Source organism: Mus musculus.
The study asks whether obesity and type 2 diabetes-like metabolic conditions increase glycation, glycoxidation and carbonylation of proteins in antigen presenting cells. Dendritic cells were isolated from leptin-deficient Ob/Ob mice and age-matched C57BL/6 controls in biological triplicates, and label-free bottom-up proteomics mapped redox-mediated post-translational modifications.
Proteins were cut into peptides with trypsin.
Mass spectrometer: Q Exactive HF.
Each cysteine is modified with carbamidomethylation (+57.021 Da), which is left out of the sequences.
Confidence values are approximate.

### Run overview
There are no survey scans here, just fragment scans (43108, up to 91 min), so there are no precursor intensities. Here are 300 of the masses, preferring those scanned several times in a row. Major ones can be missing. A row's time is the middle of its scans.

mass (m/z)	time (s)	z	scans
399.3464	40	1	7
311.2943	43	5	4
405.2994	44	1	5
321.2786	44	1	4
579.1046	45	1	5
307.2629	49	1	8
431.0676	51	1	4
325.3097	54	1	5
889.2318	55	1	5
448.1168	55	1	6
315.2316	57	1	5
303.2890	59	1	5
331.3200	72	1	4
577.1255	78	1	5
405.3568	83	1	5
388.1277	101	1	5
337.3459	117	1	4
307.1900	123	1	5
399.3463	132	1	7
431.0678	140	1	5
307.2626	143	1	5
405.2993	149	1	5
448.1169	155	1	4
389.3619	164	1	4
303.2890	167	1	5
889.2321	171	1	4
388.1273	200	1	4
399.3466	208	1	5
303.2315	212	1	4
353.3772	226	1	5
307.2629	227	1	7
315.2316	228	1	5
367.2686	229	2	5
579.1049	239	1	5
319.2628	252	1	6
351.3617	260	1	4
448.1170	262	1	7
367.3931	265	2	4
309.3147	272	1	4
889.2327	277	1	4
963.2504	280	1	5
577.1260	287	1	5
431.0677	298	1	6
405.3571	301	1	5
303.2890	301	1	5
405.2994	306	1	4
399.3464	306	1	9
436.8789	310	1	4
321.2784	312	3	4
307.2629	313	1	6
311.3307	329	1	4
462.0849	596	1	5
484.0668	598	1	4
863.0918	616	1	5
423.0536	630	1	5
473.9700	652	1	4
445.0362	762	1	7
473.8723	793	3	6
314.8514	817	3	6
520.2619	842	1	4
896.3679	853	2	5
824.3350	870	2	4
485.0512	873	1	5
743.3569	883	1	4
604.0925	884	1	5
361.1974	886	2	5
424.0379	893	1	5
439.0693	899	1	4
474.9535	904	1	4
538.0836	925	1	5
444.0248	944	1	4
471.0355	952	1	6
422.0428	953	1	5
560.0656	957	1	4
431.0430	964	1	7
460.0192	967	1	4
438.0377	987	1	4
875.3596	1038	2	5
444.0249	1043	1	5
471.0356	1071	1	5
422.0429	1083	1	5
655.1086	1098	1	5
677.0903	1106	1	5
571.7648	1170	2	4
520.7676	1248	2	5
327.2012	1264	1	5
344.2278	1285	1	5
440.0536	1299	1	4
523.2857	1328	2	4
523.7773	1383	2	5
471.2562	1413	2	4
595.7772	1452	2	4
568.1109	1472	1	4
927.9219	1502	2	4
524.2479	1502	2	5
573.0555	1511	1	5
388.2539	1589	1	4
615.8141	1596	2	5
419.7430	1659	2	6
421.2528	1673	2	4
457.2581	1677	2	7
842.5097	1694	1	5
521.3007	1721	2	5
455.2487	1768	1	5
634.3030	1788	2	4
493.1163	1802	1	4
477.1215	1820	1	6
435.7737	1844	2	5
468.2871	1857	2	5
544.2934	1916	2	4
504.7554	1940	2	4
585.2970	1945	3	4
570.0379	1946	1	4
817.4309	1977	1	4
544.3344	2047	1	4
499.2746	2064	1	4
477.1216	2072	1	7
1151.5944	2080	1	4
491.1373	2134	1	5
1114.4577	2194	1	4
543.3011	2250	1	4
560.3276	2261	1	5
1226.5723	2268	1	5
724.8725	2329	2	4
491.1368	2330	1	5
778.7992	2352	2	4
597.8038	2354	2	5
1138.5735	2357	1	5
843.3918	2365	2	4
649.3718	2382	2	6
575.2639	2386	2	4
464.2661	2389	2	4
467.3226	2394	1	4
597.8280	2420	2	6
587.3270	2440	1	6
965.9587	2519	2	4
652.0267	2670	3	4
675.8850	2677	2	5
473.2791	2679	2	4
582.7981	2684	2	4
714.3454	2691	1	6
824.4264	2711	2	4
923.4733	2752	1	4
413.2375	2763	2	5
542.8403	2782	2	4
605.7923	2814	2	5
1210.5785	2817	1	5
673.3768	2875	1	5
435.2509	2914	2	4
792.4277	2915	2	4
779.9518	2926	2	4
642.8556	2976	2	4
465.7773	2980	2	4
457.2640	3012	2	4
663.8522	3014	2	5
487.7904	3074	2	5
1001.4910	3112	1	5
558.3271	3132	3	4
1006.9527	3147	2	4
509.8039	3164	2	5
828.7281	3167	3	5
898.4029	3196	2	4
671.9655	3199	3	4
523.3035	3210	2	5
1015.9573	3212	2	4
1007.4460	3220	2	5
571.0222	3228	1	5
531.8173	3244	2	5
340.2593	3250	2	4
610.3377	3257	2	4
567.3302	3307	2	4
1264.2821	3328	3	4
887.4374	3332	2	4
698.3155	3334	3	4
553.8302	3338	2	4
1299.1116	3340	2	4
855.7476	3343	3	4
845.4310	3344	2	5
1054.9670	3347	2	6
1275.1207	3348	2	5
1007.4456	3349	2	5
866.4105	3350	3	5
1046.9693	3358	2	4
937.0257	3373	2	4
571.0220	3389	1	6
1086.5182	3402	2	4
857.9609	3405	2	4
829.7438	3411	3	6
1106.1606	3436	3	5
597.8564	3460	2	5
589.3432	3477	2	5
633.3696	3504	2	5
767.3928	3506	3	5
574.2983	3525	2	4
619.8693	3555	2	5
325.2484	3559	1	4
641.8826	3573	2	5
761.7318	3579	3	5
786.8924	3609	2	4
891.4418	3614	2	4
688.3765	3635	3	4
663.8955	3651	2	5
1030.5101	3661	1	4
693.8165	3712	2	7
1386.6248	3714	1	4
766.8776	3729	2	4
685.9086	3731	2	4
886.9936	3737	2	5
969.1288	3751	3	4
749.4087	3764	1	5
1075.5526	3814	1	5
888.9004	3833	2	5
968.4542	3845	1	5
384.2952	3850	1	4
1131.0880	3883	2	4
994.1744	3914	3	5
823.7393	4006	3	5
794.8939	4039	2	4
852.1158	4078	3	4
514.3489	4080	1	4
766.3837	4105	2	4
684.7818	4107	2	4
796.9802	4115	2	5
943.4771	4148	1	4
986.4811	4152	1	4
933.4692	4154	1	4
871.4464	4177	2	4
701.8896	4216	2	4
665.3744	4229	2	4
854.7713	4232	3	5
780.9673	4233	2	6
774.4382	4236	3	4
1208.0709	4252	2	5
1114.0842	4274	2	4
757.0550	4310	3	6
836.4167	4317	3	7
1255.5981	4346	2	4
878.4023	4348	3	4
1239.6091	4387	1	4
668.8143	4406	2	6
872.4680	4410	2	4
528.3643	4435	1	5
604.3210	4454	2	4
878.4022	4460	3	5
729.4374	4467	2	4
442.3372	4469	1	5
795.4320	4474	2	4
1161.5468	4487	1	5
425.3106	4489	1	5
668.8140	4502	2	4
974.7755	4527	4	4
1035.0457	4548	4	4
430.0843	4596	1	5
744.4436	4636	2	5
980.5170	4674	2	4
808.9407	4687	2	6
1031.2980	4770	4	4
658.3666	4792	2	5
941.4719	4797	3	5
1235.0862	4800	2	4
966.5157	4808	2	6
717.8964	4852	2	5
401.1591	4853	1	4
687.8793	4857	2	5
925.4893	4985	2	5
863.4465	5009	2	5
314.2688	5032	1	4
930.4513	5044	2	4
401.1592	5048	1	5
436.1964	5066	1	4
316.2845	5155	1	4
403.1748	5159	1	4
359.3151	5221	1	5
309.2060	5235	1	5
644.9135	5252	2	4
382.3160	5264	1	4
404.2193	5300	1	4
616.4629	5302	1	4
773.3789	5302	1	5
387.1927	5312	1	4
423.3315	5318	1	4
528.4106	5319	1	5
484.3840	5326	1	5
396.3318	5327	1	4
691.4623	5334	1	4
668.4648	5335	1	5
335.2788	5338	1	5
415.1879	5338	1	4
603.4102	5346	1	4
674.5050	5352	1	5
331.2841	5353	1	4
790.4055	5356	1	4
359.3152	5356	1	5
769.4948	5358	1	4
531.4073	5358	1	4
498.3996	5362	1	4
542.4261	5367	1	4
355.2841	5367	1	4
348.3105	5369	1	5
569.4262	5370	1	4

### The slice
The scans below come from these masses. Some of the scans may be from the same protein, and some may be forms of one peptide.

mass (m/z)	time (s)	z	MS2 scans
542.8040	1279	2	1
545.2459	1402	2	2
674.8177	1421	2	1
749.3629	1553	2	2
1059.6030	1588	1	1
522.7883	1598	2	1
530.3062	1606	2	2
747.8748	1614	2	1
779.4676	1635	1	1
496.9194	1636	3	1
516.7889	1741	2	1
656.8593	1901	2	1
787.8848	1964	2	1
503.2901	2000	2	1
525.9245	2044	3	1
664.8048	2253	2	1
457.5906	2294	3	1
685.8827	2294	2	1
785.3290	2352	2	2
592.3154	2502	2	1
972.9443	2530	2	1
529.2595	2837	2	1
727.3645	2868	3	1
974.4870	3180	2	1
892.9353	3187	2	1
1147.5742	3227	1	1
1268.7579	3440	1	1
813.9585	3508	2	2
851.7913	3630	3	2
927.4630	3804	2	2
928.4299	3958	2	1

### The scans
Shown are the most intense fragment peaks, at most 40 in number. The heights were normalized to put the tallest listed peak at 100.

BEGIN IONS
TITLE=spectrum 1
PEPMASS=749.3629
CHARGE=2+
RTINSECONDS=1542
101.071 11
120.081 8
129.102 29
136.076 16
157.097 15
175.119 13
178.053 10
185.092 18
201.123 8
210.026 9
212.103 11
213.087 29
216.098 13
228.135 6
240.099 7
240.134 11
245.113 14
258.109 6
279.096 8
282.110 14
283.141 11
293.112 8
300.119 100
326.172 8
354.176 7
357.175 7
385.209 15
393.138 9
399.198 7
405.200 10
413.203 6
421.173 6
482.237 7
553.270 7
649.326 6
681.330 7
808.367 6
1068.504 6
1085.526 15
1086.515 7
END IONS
Annotation: b3 300.119; b2 185.092; a4 385.209; a2 157.097; y10 1085.526; b3-H2O 282.110; int(PNA) 283.141; imm(Q) 101.071; y3 405.200; int(PDL) 326.172; int(PNAAQA) 553.270; int(PNAA) 354.176; int(AQAQ) 399.198; int(PNAAQ) 482.237; b4 413.203; y10-NH3 1068.504
Ranked matches:
- SPDLPNAAQAQKEE [75%]
Protein: SWI/SNF-related matrix-associated actin-dependent regulator of chromatin subfamily A member 5 (Smarca5, Q91ZW3), if the peptide is right

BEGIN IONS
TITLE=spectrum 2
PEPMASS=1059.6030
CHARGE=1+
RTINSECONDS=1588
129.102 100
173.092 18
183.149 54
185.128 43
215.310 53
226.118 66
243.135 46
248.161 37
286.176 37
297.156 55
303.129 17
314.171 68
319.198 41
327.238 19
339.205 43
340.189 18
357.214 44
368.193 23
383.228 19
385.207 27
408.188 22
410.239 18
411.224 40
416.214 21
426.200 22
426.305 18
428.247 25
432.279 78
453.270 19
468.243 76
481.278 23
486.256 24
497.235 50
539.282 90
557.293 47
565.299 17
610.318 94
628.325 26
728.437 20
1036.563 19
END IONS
Annotation: y1-H2O 129.102; b7-H2O 610.318; b6-H2O 539.282; y4 432.279; b3 314.171; b6 557.293; b2 243.135; a4 357.214; y3 319.198; y2 248.161; a3 286.176; b4 385.207; b7 628.325; y8-H2O 728.437
Ranked matches:
- LEAAATALATK [90%]
- LEAATAALATK [10%]
These differ by one swap of neighbours.
Protein: Large ribosomal subunit protein uL4 (Rpl4, Q9D8E6)

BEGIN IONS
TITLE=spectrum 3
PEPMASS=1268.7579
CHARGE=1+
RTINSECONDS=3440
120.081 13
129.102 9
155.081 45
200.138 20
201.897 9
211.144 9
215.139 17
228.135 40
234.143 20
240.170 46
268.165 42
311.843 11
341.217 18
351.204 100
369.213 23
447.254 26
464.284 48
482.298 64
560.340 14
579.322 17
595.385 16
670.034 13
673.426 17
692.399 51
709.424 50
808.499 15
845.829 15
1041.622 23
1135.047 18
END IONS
Annotation: int(PGITL) 482.298; b7-NH3 692.399; b7 709.424; int(IPG) 268.165; b2 228.135; y4 447.254; y10 1041.622; int(PGIT) 369.213; a2 200.138; y2 234.143; int(LLN) 341.217; y6 673.426; b6-NH3 579.322; int(PGITLL) 595.385; y5 560.340; y1-H2O 129.102
Ranked matches:
- NIPGITLLNVSK [90%]
Protein: Large ribosomal subunit protein uL4 (Rpl4, Q9D8E6)

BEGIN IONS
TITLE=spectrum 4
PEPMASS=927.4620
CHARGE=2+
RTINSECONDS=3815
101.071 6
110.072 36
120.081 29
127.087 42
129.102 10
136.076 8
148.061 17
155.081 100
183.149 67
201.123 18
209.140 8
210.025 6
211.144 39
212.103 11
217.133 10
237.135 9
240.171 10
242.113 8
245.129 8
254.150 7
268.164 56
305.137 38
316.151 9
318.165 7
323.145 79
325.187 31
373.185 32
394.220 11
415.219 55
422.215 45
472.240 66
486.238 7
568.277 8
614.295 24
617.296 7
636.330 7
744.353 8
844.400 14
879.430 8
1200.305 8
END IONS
Annotation: b3 323.145; y5 472.240; int(GPL) 268.164; y4 415.219; b4 422.215; b3-H2O 305.137; imm(H) 110.072; int(PFQ) 373.185; int(GPLG) 325.187; imm(F) 120.081; int(PGSPFQ) 614.295; y1 148.061; a4 394.220; int(PGS) 242.113; y3 318.165; int(PGSPF) 486.238; int(VPG) 254.150; imm(Q) 101.071
Ranked matches:
- GQHVPGSPFQFTVGPLGE [90%]
Protein: Filamin-A (Flna, Q8BTM8) (or a close relative)

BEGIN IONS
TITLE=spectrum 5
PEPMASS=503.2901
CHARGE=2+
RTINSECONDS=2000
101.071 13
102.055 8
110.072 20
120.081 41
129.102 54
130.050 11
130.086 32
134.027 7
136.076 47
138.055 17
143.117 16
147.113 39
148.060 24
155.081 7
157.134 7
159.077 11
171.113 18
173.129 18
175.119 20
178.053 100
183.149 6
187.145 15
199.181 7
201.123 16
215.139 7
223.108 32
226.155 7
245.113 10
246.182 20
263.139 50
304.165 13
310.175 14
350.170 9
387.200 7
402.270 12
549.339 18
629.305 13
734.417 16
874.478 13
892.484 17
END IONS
Annotation: y1-H2O 129.102; imm(F) 120.081; y1 147.113; y1-NH3 130.086; y2 246.182; y5 549.339; b2 171.113; y9 892.484; y7 734.417; a2 143.117; y9-H2O 874.478; int(FGV) 304.165; imm(Q) 101.071; y4 402.270
Ranked matches:
- LGTGQFGVVK [99%]
Protein: Tyrosine-protein kinase BTK (Btk, P35991)

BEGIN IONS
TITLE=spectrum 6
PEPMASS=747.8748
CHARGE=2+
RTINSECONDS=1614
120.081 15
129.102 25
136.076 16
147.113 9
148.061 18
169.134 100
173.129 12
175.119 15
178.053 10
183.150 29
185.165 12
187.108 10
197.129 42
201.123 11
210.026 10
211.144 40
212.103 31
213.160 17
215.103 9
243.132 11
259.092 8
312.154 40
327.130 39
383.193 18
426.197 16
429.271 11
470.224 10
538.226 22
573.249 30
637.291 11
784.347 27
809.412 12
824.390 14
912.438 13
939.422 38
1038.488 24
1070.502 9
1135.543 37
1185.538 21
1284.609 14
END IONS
Annotation: b2 211.144; int(PVD) 312.154; int(PND) 327.130; y5 573.249; a2 183.150; y7 784.347; int(PNPND) 538.226; y11 1185.538; int(PVDA) 383.193; y1 148.061; int(PNDV) 426.197; y12 1284.609; y8 912.438; int(PNPNDV) 637.291; int(PVDAS) 470.224; y10 1070.502
Ranked matches:
- IPVDASKPNPNDVE [99%]
Protein: 5'-3' exoribonuclease 2 (Xrn2, Q9DBR1)

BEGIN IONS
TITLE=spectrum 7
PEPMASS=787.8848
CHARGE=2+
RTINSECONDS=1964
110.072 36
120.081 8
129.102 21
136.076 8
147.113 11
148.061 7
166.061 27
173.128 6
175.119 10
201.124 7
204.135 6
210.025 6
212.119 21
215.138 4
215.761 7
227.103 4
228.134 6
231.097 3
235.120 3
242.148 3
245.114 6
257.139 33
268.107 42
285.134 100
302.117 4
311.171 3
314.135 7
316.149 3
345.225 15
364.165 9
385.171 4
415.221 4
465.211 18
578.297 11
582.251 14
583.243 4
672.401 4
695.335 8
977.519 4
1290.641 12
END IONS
Annotation: b2 285.134; imm(H) 110.072; a2 257.139; y1-H2O 129.102; y4 465.211; y12 1290.641; y1 147.113; y5 578.297; y3 364.165; imm(F) 120.081; int(PTD) 314.135; y2 204.135; int(PTDA) 385.171; int(TI) 215.138; int(HP) 235.120
Ranked matches:
- FHPTDANTIITCGK [99%]
Protein: Echinoderm microtubule-associated protein-like 4 (Eml4, Q3UMY5)

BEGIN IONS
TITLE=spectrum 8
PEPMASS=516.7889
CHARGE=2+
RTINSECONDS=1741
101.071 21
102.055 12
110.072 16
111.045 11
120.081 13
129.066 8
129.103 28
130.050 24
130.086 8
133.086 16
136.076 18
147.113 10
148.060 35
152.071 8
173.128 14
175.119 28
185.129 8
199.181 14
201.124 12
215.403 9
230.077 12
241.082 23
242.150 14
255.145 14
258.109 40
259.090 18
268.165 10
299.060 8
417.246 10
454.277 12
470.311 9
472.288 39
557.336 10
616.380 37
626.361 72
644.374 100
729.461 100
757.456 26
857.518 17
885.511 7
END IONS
Annotation: a7 729.461; b6 644.374; b6-H2O 626.361; y2-H2O 258.109; a6 616.380; y1 148.060; b7 757.456; y1-H2O 130.050; imm(Q) 101.071; y2-NH3 259.090; a8 857.518; imm(E) 102.055; b5 557.336; b4 470.311; b8 885.511
Ranked matches:
- RLTVSSLQE [99%]
Protein: Filamin-A (Flna, Q8BTM8)

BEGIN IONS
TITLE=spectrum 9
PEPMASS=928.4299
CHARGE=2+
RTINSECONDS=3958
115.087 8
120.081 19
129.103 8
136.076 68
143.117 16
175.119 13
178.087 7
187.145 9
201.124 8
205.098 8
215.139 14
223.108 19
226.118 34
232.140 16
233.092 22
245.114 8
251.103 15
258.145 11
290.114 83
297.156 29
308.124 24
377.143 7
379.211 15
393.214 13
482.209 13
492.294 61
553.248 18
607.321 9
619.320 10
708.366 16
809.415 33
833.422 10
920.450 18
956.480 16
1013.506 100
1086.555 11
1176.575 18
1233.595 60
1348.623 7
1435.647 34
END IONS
Annotation: y9 1013.506; b3-H2O 290.114; imm(Y) 136.076; y4 492.294; y11 1233.595; y13 1435.647; y7 809.415; b3 308.124; b2-H2O 233.092; a2 223.108; imm(F) 120.081; y10 1176.575; y6 708.366; y2 232.140; y8 956.480; y3 379.211; b2 251.103; y1 175.119; int(SGL) 258.145; y5 607.321; int(GF) 205.098; int(LS) 201.124; y12 1348.623
Ranked matches:
- YSGLSDGYGFTTDLFGR [99%]
Protein: Heterogeneous nuclear ribonucleoprotein F (Hnrnpf, Q9Z2X1)

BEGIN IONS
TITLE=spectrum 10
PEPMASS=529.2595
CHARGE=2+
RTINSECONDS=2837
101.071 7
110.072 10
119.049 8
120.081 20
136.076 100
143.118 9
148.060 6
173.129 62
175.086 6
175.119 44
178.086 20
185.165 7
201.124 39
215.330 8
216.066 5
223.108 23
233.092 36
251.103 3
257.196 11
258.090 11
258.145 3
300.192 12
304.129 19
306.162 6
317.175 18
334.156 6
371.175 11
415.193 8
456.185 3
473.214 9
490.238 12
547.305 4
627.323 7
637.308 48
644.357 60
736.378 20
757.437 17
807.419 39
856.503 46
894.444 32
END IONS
Annotation: imm(Y) 136.076; y4 637.308; y1 175.119; y6 807.419; b2-H2O 233.092; y7 894.444; a2 223.108; y5 736.378; imm(F) 120.081; b3-H2O 304.129; y3 490.238; y3-NH3 473.214; int(FW) 334.156; int(FW-CO) 306.162; b2 251.103; int(SAV) 258.145
Ranked matches:
- YSAVFWER [99%]
Protein: SWI/SNF-related matrix-associated actin-dependent regulator of chromatin subfamily A member 5 (Smarca5, Q91ZW3) (or a close relative)

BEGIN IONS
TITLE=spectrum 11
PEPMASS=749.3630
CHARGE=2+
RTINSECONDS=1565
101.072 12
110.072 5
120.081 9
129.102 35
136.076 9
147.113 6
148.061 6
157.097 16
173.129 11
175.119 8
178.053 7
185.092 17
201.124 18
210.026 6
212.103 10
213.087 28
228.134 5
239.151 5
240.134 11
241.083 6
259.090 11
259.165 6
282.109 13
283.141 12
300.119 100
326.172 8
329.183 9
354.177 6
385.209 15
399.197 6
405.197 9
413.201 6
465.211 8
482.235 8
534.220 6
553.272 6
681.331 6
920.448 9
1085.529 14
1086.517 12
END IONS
Annotation: b3 300.119; b2 185.092; a2 157.097; a4 385.209; y10 1085.529; b3-H2O 282.109; imm(Q) 101.072; int(PNA) 283.141; y2-H2O 259.090; y3 405.197; int(PNAAQ) 482.235; int(PDL) 326.172; b4 413.201; int(PNAA) 354.177; int(AQAQ) 399.197; y1 148.061; int(PNAAQA) 553.272
Ranked matches:
- SPDLPNAAQAQKEE [80%]
Protein: SWI/SNF-related matrix-associated actin-dependent regulator of chromatin subfamily A member 5 (Smarca5, Q91ZW3), if the peptide is right

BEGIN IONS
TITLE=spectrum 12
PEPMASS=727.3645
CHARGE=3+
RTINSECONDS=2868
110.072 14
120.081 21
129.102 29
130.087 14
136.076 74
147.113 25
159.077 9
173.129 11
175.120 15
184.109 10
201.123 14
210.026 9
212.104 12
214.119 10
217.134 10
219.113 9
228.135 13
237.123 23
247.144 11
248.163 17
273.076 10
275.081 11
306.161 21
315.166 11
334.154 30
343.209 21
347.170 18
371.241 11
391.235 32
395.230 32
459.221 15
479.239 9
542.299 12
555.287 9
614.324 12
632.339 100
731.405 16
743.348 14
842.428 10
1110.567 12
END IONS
Annotation: y6 632.339; imm(Y) 136.076; y3 391.235; y1-H2O 129.102; y1 147.113; imm(F) 120.081; y7 731.405; y1-NH3 130.087; int(SL) 201.123; imm(H) 110.072; int(LN) 228.135; y11 1110.567; y6-H2O 614.324; b3-H2O 212.104; int(SL-CO) 173.129; int(SLN) 315.166; int(NV) 214.119; int(GT) 159.077
Ranked matches:
- AGTYSLNVTYGGHQVPGSPFK [90%]
Protein: Filamin-A (Flna, Q8BTM8)

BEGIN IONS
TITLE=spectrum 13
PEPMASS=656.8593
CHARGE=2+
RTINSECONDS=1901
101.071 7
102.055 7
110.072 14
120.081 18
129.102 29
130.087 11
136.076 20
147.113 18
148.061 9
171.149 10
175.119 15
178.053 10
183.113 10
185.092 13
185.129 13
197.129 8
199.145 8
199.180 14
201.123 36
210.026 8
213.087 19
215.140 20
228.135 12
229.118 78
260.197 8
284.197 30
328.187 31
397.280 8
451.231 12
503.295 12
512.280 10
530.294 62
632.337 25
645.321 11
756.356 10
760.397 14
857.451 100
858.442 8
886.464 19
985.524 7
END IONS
Annotation: b2 229.118; y5 530.294; a2 201.123; b3 328.187; y1-H2O 129.102; y8 886.464; y1 147.113; y1-NH3 130.087; y6 645.321; y7-NH3 756.356; y5-H2O 512.280; y9 985.524; imm(Q) 101.071; imm(E) 102.055
Ranked matches:
- VEVVIQDPTGQK [99%]
Protein: Filamin-A (Flna, Q8BTM8)

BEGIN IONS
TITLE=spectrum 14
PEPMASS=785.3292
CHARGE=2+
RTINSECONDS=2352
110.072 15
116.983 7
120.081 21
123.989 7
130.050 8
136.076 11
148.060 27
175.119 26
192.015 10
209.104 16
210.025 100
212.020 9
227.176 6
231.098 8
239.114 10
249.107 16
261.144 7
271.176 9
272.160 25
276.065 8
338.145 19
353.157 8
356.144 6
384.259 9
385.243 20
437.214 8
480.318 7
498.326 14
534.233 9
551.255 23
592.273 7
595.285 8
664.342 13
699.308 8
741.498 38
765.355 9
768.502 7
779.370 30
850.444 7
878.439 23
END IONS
Annotation: y1 148.060; imm(F) 120.081; b3 338.145; y2 249.107; b2 209.104; imm(H) 110.072; imm(Y) 136.076; y2-H2O 231.098; y1-H2O 130.050; b6 699.308
Ranked matches:
- AHEPTYFTVDCTE [85%]
Protein: Filamin-A (Flna, Q8BTM8)

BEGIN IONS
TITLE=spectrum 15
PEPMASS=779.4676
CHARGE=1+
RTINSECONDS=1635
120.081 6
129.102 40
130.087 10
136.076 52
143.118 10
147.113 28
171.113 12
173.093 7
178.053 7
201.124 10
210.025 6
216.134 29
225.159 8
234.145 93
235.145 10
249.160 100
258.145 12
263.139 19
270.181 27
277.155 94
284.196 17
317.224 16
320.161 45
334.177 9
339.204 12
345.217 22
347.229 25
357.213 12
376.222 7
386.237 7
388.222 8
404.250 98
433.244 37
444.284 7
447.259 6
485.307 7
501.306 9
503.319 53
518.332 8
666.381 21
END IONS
Annotation: a2 249.160; y4 404.250; b2 277.155; y2 234.145; y5 503.319; imm(Y) 136.076; int(YVG) 320.161; y1-H2O 129.102; b4 433.244; y2-H2O 216.134; y1 147.113; int(VGL) 270.181; y3 347.229; y6 666.381; int(YV) 263.139; int(VGLS) 357.213; int(GLS) 258.145; int(GL) 171.113; int(GL-CO) 143.118; int(LS) 201.124; int(YV-CO) 235.145; b3 376.222; y5-H2O 485.307; y4-H2O 386.237
Ranked matches:
- IYVGLSK [99%]
Protein: SWI/SNF-related matrix-associated actin-dependent regulator of chromatin subfamily A member 5 (Smarca5, Q91ZW3)

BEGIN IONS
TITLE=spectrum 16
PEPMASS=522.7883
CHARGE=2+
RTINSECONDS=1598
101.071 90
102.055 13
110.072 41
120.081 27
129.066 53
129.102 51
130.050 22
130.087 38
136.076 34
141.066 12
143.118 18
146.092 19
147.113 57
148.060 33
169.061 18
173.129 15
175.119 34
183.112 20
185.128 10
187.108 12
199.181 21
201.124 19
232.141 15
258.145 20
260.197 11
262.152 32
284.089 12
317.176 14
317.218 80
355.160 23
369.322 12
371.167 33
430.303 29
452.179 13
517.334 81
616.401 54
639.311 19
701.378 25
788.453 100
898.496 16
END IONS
Annotation: y8 788.453; a2 101.071; y5 517.334; y3 317.218; y1 147.113; y6 616.401; b2 129.066; y1-H2O 129.102; y1-NH3 130.087; y4 430.303; int(SI-H2O) 183.112; int(SIG) 258.145; int(SI) 201.124; y9-H2O 898.496; int(SI-CO) 173.129; int(VS) 187.108; y2 260.197
Ranked matches:
- AGQGDVSIGIK [99%]
Protein: Filamin-A (Flna, Q8BTM8) (or a close relative)

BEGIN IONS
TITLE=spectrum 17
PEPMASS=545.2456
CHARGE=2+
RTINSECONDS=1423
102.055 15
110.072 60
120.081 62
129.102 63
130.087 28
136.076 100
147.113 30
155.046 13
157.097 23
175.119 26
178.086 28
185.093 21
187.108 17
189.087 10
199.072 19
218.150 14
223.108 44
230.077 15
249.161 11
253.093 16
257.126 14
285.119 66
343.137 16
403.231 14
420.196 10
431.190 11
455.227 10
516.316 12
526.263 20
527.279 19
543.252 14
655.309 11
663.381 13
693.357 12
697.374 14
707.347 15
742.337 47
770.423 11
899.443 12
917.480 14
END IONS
Annotation: imm(Y) 136.076; y2 285.119; imm(H) 110.072; y7 742.337; a2 223.108; y5 526.263; imm(E) 102.055; y6 655.309; y4 455.227; y8 2+ 420.196
Ranked matches:
- YSPSEAGLHE [99%]
Protein: Filamin-A (Flna, Q8BTM8)

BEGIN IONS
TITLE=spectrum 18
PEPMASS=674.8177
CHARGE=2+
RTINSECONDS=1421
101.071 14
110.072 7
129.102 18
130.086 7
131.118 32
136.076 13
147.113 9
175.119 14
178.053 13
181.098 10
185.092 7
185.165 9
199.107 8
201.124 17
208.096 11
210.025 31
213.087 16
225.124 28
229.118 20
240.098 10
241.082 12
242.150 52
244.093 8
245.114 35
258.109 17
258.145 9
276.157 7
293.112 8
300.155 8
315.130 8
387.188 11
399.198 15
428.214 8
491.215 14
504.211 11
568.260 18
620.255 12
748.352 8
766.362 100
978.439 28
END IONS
Annotation: y6 766.362; b2 242.150; y8 978.439; b2-NH3 225.124; y1-H2O 129.102; y4 568.260; int(QE) 258.109; int(PD) 213.087; imm(Q) 101.071; int(PTYE) 491.215; imm(Y) 136.076; int(PTYEE) 620.255; y3-H2O 387.188; int(QE-H2O) 240.098; int(PT-H2O) 181.098; y1 147.113; y2-H2O 258.145; int(YE) 293.112; y6-H2O 748.352; int(PT) 199.107; y2 276.157; y1-NH3 130.086; int(PD-CO) 185.092
Ranked matches:
- IQEPDPTYEEK [99%]
Protein: SWI/SNF-related matrix-associated actin-dependent regulator of chromatin subfamily A member 5 (Smarca5, Q91ZW3)

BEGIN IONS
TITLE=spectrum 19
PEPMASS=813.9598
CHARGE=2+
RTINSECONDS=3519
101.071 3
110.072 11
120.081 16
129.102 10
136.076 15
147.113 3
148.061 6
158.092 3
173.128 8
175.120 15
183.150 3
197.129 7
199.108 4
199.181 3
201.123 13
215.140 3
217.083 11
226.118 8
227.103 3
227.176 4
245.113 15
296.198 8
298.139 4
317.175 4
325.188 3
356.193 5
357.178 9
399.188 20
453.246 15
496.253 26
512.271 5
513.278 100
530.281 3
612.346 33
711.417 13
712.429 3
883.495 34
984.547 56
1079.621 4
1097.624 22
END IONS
Annotation: y5 513.278; y10 984.547; y9 883.495; y6 612.346; y5-NH3 496.253; y11 1097.624; b4-H2O 399.188; y1 175.120; int(LS) 201.123; y7 711.417; b2 217.083; int(VVP) 296.198; int(LS-CO) 173.128; int(VP) 197.129; b5-H2O 512.271; y11-H2O 1079.621; int(LL) 227.176; int(LT) 215.140; b5 530.281; y1-NH3 158.092; int(LL-CO) 199.181
Ranked matches:
- TDLSLLTATVVPPSGR [99%]
Protein: Filamin-A (Flna, Q8BTM8)

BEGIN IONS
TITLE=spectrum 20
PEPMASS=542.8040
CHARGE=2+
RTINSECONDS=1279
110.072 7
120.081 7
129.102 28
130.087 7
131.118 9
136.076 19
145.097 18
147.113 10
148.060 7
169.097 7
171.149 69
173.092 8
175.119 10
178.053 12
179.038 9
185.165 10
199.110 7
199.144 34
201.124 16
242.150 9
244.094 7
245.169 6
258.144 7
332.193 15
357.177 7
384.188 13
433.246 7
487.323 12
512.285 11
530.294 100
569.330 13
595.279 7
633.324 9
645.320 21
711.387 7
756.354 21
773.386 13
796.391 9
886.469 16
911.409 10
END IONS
Compared with scan 13, the neutral mass is about 228.11 Da lighter. Recurring here: scan 13's y1, y5, y6 and y8.
Annotation: y5 530.294; a2 171.149; b2 199.144; y1-H2O 129.102; y7-NH3 756.354; y6 645.320; y8 886.469; y3 332.193; int(PTGQ) 384.188; y7 773.386; y5-H2O 512.285; y1 147.113; int(IQ) 242.150; int(QD) 244.094; int(IQD) 357.177; int(PT) 199.110; y1-NH3 130.087; y2-NH3 258.144; y4 433.246
Ranked matches:
- VVIQDPTGQK [99%]
Protein: Filamin-A (Flna, Q8BTM8)

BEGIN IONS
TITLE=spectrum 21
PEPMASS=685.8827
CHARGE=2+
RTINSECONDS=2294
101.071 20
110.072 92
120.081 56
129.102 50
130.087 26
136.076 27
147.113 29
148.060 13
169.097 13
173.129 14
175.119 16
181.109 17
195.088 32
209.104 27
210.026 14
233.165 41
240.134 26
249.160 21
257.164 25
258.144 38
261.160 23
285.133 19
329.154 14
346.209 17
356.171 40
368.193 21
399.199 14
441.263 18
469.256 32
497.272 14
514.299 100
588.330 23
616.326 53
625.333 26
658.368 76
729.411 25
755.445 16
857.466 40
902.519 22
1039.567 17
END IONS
Annotation: y5 514.299; imm(H) 110.072; imm(F) 120.081; b5 616.326; y1-H2O 129.102; a2 233.165; b7 857.466; int(FAH) 356.171; y2-NH3 258.144; b4 469.256; y1 147.113; int(AH) 209.104; int(PAA) 240.134; y6-NH3 625.333; y1-NH3 130.087; b6 729.411; a5 588.330; b2 261.160; y8 902.519; int(QPAA) 368.193; imm(Q) 101.071; int(HF) 285.133; a4 441.263; y3 346.209; y9 1039.567; int(AH-CO) 181.109; y7 755.445; y5-NH3 497.272; int(PA) 169.097
Ranked matches:
- LFAHFIQPAAQK [99%]
Protein: SWI/SNF-related matrix-associated actin-dependent regulator of chromatin subfamily A member 5 (Smarca5, Q91ZW3)

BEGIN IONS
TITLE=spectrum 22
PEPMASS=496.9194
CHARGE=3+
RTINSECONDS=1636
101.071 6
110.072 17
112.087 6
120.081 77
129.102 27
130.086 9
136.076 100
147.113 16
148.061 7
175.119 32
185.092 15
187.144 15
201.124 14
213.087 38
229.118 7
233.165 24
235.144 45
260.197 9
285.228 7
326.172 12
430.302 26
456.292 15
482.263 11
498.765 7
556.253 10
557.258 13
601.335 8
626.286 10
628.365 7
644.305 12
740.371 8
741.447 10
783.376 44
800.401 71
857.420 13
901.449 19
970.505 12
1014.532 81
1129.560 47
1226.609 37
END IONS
Annotation: imm(Y) 136.076; y8 1014.532; y6 800.401; y9 1129.560; a2 235.144; y6-NH3 783.376; int(PD) 213.087; y10 1226.609; y1 175.119; y7 901.449; int(PD-CO) 185.092; int(DL-CO) 201.124; int(PDL) 326.172; int(PEENR) 626.286; y8-H2O 2+ 498.765; int(DL) 229.118; imm(R-NH3) 112.087
Ranked matches:
- VYPDLTPEENRR [99%]
Protein: 5'-3' exoribonuclease 2 (Xrn2, Q9DBR1)

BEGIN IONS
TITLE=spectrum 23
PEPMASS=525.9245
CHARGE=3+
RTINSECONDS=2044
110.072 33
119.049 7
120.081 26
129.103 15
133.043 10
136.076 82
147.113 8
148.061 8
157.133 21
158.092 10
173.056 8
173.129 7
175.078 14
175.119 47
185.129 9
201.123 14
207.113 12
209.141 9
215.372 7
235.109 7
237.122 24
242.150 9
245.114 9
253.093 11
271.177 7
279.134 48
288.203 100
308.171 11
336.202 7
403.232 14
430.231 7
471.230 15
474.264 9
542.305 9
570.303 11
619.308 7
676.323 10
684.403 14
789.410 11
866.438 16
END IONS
Annotation: y2 288.203; imm(Y) 136.076; y1 175.119; imm(H) 110.072; b4 471.230; y3 403.232; a2 207.113; int(AVH) 308.171; b5 570.303; y1-NH3 158.092; imm(C(cam)) 133.043; y5 619.308; y2-NH3 271.177; int(VHV) 336.202; b2 235.109
Ranked matches:
- YAVHVLCNSEDIR [99%]
Protein: Filamin-A (Flna, Q8BTM8)

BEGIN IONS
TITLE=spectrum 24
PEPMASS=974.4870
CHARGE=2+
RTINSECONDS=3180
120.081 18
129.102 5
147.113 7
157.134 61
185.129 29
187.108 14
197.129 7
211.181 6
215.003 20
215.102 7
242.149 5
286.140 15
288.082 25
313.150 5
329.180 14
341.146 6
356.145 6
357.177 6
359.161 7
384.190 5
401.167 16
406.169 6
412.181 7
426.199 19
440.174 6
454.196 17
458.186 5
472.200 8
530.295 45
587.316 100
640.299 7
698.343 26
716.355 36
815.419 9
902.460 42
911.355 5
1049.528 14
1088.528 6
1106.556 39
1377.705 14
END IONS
Annotation: y6 587.316; a2 157.134; y5 530.295; y9 902.460; y11 1106.556; y7 716.355; b2 185.129; y7-H2O 698.343; int(GDD) 288.082; imm(F) 120.081; b5-H2O 454.196; int(IGDD) 401.167; int(IGD) 286.140; y10 1049.528; int(SV) 187.108; y14 1377.705; y3-NH3 329.180; y8 815.419; b5 472.200; int(DV) 215.102; y1 147.113; y11-H2O 1088.528; b4 357.177; int(PSQ) 313.150; y1-H2O 129.102; int(PSQA) 384.190; b3 242.149
Ranked matches:
- AIGDDVGTLGFSVEGPSQAK [99%]
Protein: Filamin-A (Flna, Q8BTM8)

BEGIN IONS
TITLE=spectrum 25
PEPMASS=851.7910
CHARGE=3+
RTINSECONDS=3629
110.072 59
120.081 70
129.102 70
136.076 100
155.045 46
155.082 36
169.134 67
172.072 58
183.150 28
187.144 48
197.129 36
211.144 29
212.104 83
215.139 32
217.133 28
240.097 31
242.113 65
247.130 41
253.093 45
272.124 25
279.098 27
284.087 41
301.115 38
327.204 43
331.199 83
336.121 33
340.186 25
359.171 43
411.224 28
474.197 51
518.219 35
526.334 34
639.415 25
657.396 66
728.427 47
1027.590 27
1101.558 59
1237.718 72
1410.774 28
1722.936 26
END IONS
Annotation: imm(Y) 136.076; y3 331.199; y12 1237.718; y1-H2O 129.102; imm(F) 120.081; y6 657.396; int(PGS) 242.113; y7 728.427; int(PTK) 327.204; b5-H2O 518.219; int(YDG) 336.121; int(PLEA) 411.224; y10 1027.590; y17 1722.936; int(PLE) 340.186; int(DGV) 272.124
Ranked matches:
- VTYDGVPVPGSPFPLEAVAPTKPSK [90%]
Protein: Filamin-A (Flna, Q8BTM8)

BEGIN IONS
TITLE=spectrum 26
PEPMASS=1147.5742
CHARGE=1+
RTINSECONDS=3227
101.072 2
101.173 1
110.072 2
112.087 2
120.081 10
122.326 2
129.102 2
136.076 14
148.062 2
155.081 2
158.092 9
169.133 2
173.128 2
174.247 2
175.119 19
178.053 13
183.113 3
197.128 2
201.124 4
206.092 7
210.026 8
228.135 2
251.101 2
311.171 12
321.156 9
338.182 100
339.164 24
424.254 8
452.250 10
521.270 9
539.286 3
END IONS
Annotation: y2 338.182; b3 339.164; y1 175.119; imm(Y) 136.076; a3 311.171; b4 452.250; b5-H2O 521.270; a4 424.254; int(LS) 201.124; int(LS-H2O) 183.113; b5 539.286; int(NL) 228.135; imm(R-NH3) 112.087; imm(Q) 101.072; int(LS-CO) 173.128
Ranked matches:
- (pyro)-QNLLSVGDYR [99%]
Protein: SWI/SNF-related matrix-associated actin-dependent regulator of chromatin subfamily A member 5 (Smarca5, Q91ZW3)

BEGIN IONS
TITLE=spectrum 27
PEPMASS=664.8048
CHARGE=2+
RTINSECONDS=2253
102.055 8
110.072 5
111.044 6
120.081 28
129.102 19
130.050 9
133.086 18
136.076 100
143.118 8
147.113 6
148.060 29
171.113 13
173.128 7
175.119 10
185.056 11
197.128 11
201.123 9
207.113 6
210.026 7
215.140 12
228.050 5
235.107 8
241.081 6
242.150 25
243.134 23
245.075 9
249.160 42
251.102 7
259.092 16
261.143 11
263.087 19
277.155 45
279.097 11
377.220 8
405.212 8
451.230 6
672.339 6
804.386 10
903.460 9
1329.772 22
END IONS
Annotation: imm(Y) 136.076; y1 148.060; imm(F) 120.081; y2 263.087; b2 171.113; b7 804.386; y1-H2O 130.050; b8 903.460; y2-H2O 245.075; imm(E) 102.055; a2 143.118; b6-H2O 672.339
Ranked matches:
- LGFDKENVYDE [99%]
Protein: SWI/SNF-related matrix-associated actin-dependent regulator of chromatin subfamily A member 5 (Smarca5, Q91ZW3)

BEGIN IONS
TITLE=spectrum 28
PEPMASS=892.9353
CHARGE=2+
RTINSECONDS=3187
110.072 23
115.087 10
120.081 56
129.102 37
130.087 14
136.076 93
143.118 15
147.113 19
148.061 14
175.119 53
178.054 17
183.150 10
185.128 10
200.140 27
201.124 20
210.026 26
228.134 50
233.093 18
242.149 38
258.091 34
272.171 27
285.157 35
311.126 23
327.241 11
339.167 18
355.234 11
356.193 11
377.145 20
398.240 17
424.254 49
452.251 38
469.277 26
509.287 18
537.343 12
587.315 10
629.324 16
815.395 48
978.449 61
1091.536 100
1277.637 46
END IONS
Annotation: y9 1091.536; imm(Y) 136.076; y8 978.449; y1 175.119; y7 815.395; y11 1277.637; y2 272.171; b4-H2O 377.145; y5 629.324
Ranked matches:
- GSYSISVLYGEEEVPR [90%]
Protein: Filamin-A (Flna, Q8BTM8)

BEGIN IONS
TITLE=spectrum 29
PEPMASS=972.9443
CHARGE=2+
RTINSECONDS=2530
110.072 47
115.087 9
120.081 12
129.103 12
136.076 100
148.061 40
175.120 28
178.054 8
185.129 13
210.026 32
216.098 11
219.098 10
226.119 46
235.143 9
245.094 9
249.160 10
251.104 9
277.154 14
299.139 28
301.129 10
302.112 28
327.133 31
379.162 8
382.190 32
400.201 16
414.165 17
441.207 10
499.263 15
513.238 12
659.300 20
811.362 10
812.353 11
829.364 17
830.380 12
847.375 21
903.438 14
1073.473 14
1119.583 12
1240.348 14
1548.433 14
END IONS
Annotation: imm(Y) 136.076; imm(H) 110.072; int(PQ) 226.119; y1 148.061; b3-H2O 382.190; int(YY) 327.133; int(YY-CO) 299.139; b7 847.375; b5 659.300; b7-H2O 829.364; b3 400.201; b4 499.263; int(YL) 277.154; int(LA) 185.129; int(QS) 216.098; y2 219.098; int(PQSQ) 441.207; b2 301.129; int(YL-CO) 249.160; int(SQY) 379.162
Ranked matches:
- HYVVCSTPQSQYYLAE [90%]
Protein: Tyrosine-protein kinase BTK (Btk, P35991)

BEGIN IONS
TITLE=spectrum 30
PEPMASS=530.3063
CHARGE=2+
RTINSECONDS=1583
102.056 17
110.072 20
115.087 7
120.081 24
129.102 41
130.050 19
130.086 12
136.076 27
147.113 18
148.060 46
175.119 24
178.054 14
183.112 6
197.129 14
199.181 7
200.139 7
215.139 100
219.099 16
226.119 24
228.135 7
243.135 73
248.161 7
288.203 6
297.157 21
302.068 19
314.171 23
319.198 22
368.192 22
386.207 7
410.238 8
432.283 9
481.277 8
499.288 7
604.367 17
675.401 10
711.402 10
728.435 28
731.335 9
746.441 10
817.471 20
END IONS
The same neutral mass as scan 2, at another charge and at about the same time. The peaks in common include scan 2's b2, b3, y2, y3 and y4.
Annotation: a2 215.139; b2 243.135; y1-H2O 129.102; y8-H2O 728.435; b3 314.171; y3 319.198; y9 817.471; y1 147.113; imm(E) 102.056; y6 604.367; y1-NH3 130.086; y8 746.441; y7 675.401; y4 432.283; y2 248.161
Ranked matches:
- LEAAATALATK [99%]
Protein: Large ribosomal subunit protein uL4 (Rpl4, Q9D8E6)

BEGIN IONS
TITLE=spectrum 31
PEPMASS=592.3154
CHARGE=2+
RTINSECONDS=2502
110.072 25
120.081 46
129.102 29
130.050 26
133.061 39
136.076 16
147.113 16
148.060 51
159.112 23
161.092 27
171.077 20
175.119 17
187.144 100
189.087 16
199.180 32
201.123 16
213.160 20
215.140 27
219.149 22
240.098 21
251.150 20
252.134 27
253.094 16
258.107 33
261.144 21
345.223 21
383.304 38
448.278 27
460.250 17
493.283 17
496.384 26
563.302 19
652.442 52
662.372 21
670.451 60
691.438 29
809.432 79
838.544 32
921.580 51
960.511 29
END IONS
Annotation: y7 809.432; imm(F) 120.081; b3-H2O 258.107; y1-H2O 129.102; a2 161.092; y4 448.278; y6 662.372; b2-H2O 171.077; y5 563.302; b2 189.087; y1 147.113
Ranked matches:
- TSSVFVDSLTK [99%]
Protein: Filamin-A (Flna, Q8BTM8)

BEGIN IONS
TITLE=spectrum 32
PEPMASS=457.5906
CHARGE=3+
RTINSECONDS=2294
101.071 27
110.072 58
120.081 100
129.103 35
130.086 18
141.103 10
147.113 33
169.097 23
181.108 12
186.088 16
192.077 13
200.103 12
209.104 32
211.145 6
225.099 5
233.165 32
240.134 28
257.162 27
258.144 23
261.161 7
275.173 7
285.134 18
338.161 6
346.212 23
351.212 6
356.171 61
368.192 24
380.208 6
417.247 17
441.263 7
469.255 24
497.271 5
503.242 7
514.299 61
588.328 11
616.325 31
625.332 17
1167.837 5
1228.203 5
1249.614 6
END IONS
Same neutral mass as scan 21, in a different charge state and at about the same time. Shared peaks include scan 21's b2, b4, b5, y1, y3 and y5.
Annotation: imm(F) 120.081; int(FAH) 356.171; y5 514.299; imm(H) 110.072; y1-H2O 129.103; y1 147.113; int(AH) 209.104; a2 233.165; b5 616.325; int(PAA) 240.134; y2-H2O 257.162; imm(Q) 101.071; int(QPAA) 368.192; b4 469.255; y3 346.212; y2-NH3 258.144; int(PA) 169.097; int(HF) 285.134; y1-NH3 130.086; y6-NH3 625.332; y4 417.247; int(AQ) 200.103; int(AH-CO) 181.108; a5 588.328; int(PA-CO) 141.103; a4 441.263; y2 275.173; b2 261.161; int(FAHF) 503.242; y5-NH3 497.271
Ranked matches:
- LFAHFIQPAAQK [99%]
Protein: SWI/SNF-related matrix-associated actin-dependent regulator of chromatin subfamily A member 5 (Smarca5, Q91ZW3)

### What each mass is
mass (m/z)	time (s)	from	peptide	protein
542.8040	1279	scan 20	VVIQDPTGQK	Flna
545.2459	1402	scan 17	YSPSEAGLHE	Flna
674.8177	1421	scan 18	IQEPDPTYEEK	Smarca5
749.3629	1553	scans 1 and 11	SPDLPNAAQAQKEE (uncertain)	Smarca5, if the peptide is right
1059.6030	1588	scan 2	LEAAATALATK	Rpl4
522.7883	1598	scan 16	AGQGDVSIGIK	Flna (or a close relative)
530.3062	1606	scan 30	LEAAATALATK	Rpl4
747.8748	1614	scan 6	IPVDASKPNPNDVE	Xrn2
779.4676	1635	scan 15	IYVGLSK	Smarca5
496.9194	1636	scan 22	VYPDLTPEENRR	Xrn2
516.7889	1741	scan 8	RLTVSSLQE	Flna
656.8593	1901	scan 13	VEVVIQDPTGQK	Flna
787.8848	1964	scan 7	FHPTDANTIITCGK	Eml4
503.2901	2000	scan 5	LGTGQFGVVK	Btk
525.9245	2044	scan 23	YAVHVLCNSEDIR	Flna
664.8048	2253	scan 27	LGFDKENVYDE	Smarca5
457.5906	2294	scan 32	LFAHFIQPAAQK	Smarca5
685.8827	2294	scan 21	LFAHFIQPAAQK	Smarca5
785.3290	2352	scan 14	AHEPTYFTVDCTE	Flna
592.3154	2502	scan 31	TSSVFVDSLTK	Flna
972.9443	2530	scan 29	HYVVCSTPQSQYYLAE	Btk
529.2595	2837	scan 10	YSAVFWER	Smarca5 (or a close relative)
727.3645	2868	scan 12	AGTYSLNVTYGGHQVPGSPFK	Flna
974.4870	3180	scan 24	AIGDDVGTLGFSVEGPSQAK	Flna
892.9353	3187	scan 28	GSYSISVLYGEEEVPR	Flna
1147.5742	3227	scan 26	(pyro)-QNLLSVGDYR	Smarca5
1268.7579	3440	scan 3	NIPGITLLNVSK	Rpl4
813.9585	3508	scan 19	TDLSLLTATVVPPSGR	Flna
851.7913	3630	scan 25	VTYDGVPVPGSPFPLEAVAPTKPSK	Flna
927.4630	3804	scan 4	GQHVPGSPFQFTVGPLGE	Flna (or a close relative)
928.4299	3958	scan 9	YSGLSDGYGFTTDLFGR	Hnrnpf

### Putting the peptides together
- Scans 2, 3 and 30: 2 peptides of Large ribosomal subunit protein uL4 (Rpl4, Q9D8E6). These scans cover residues 223-234 and 354-364 of its 419 residues.
- Scans 4, 8, 12, 13, 14, 16, 17, 19, 20, 23, 24, 25, 28 and 31: 14 peptides of Filamin-A (Flna, Q8BTM8). These scans cover residues 416-427, 601-620, 643-655, 786-809, 1045-1069, 1419-1439, 1517-1532, 1832-1841, 1978-1993, 2218-2235, 2334-2342 and 2530-2540 of its 2647 residues. 2 of the peptides could also come from a close relative.
- Scans 5 and 29: 2 peptides of Tyrosine-protein kinase BTK (Btk, P35991). These scans cover residues 333-348 and 408-417 of its 659 residues.
- Scans 6 and 22: 2 peptides of 5'-3' exoribonuclease 2 (Xrn2, Q9DBR1). These scans cover residues 34-47 and 665-676 of its 951 residues.
- Scans 10, 15, 18, 21, 26, 27 and 32: 6 peptides of SWI/SNF-related matrix-associated actin-dependent regulator of chromatin subfamily A member 5 (Smarca5, Q91ZW3). These scans cover residues 72-82, 100-111, 132-141, 411-417, 882-889 and 961-971 of its 1051 residues. 1 of the peptides could also come from a close relative. Scans 1 and 11 may belong here too.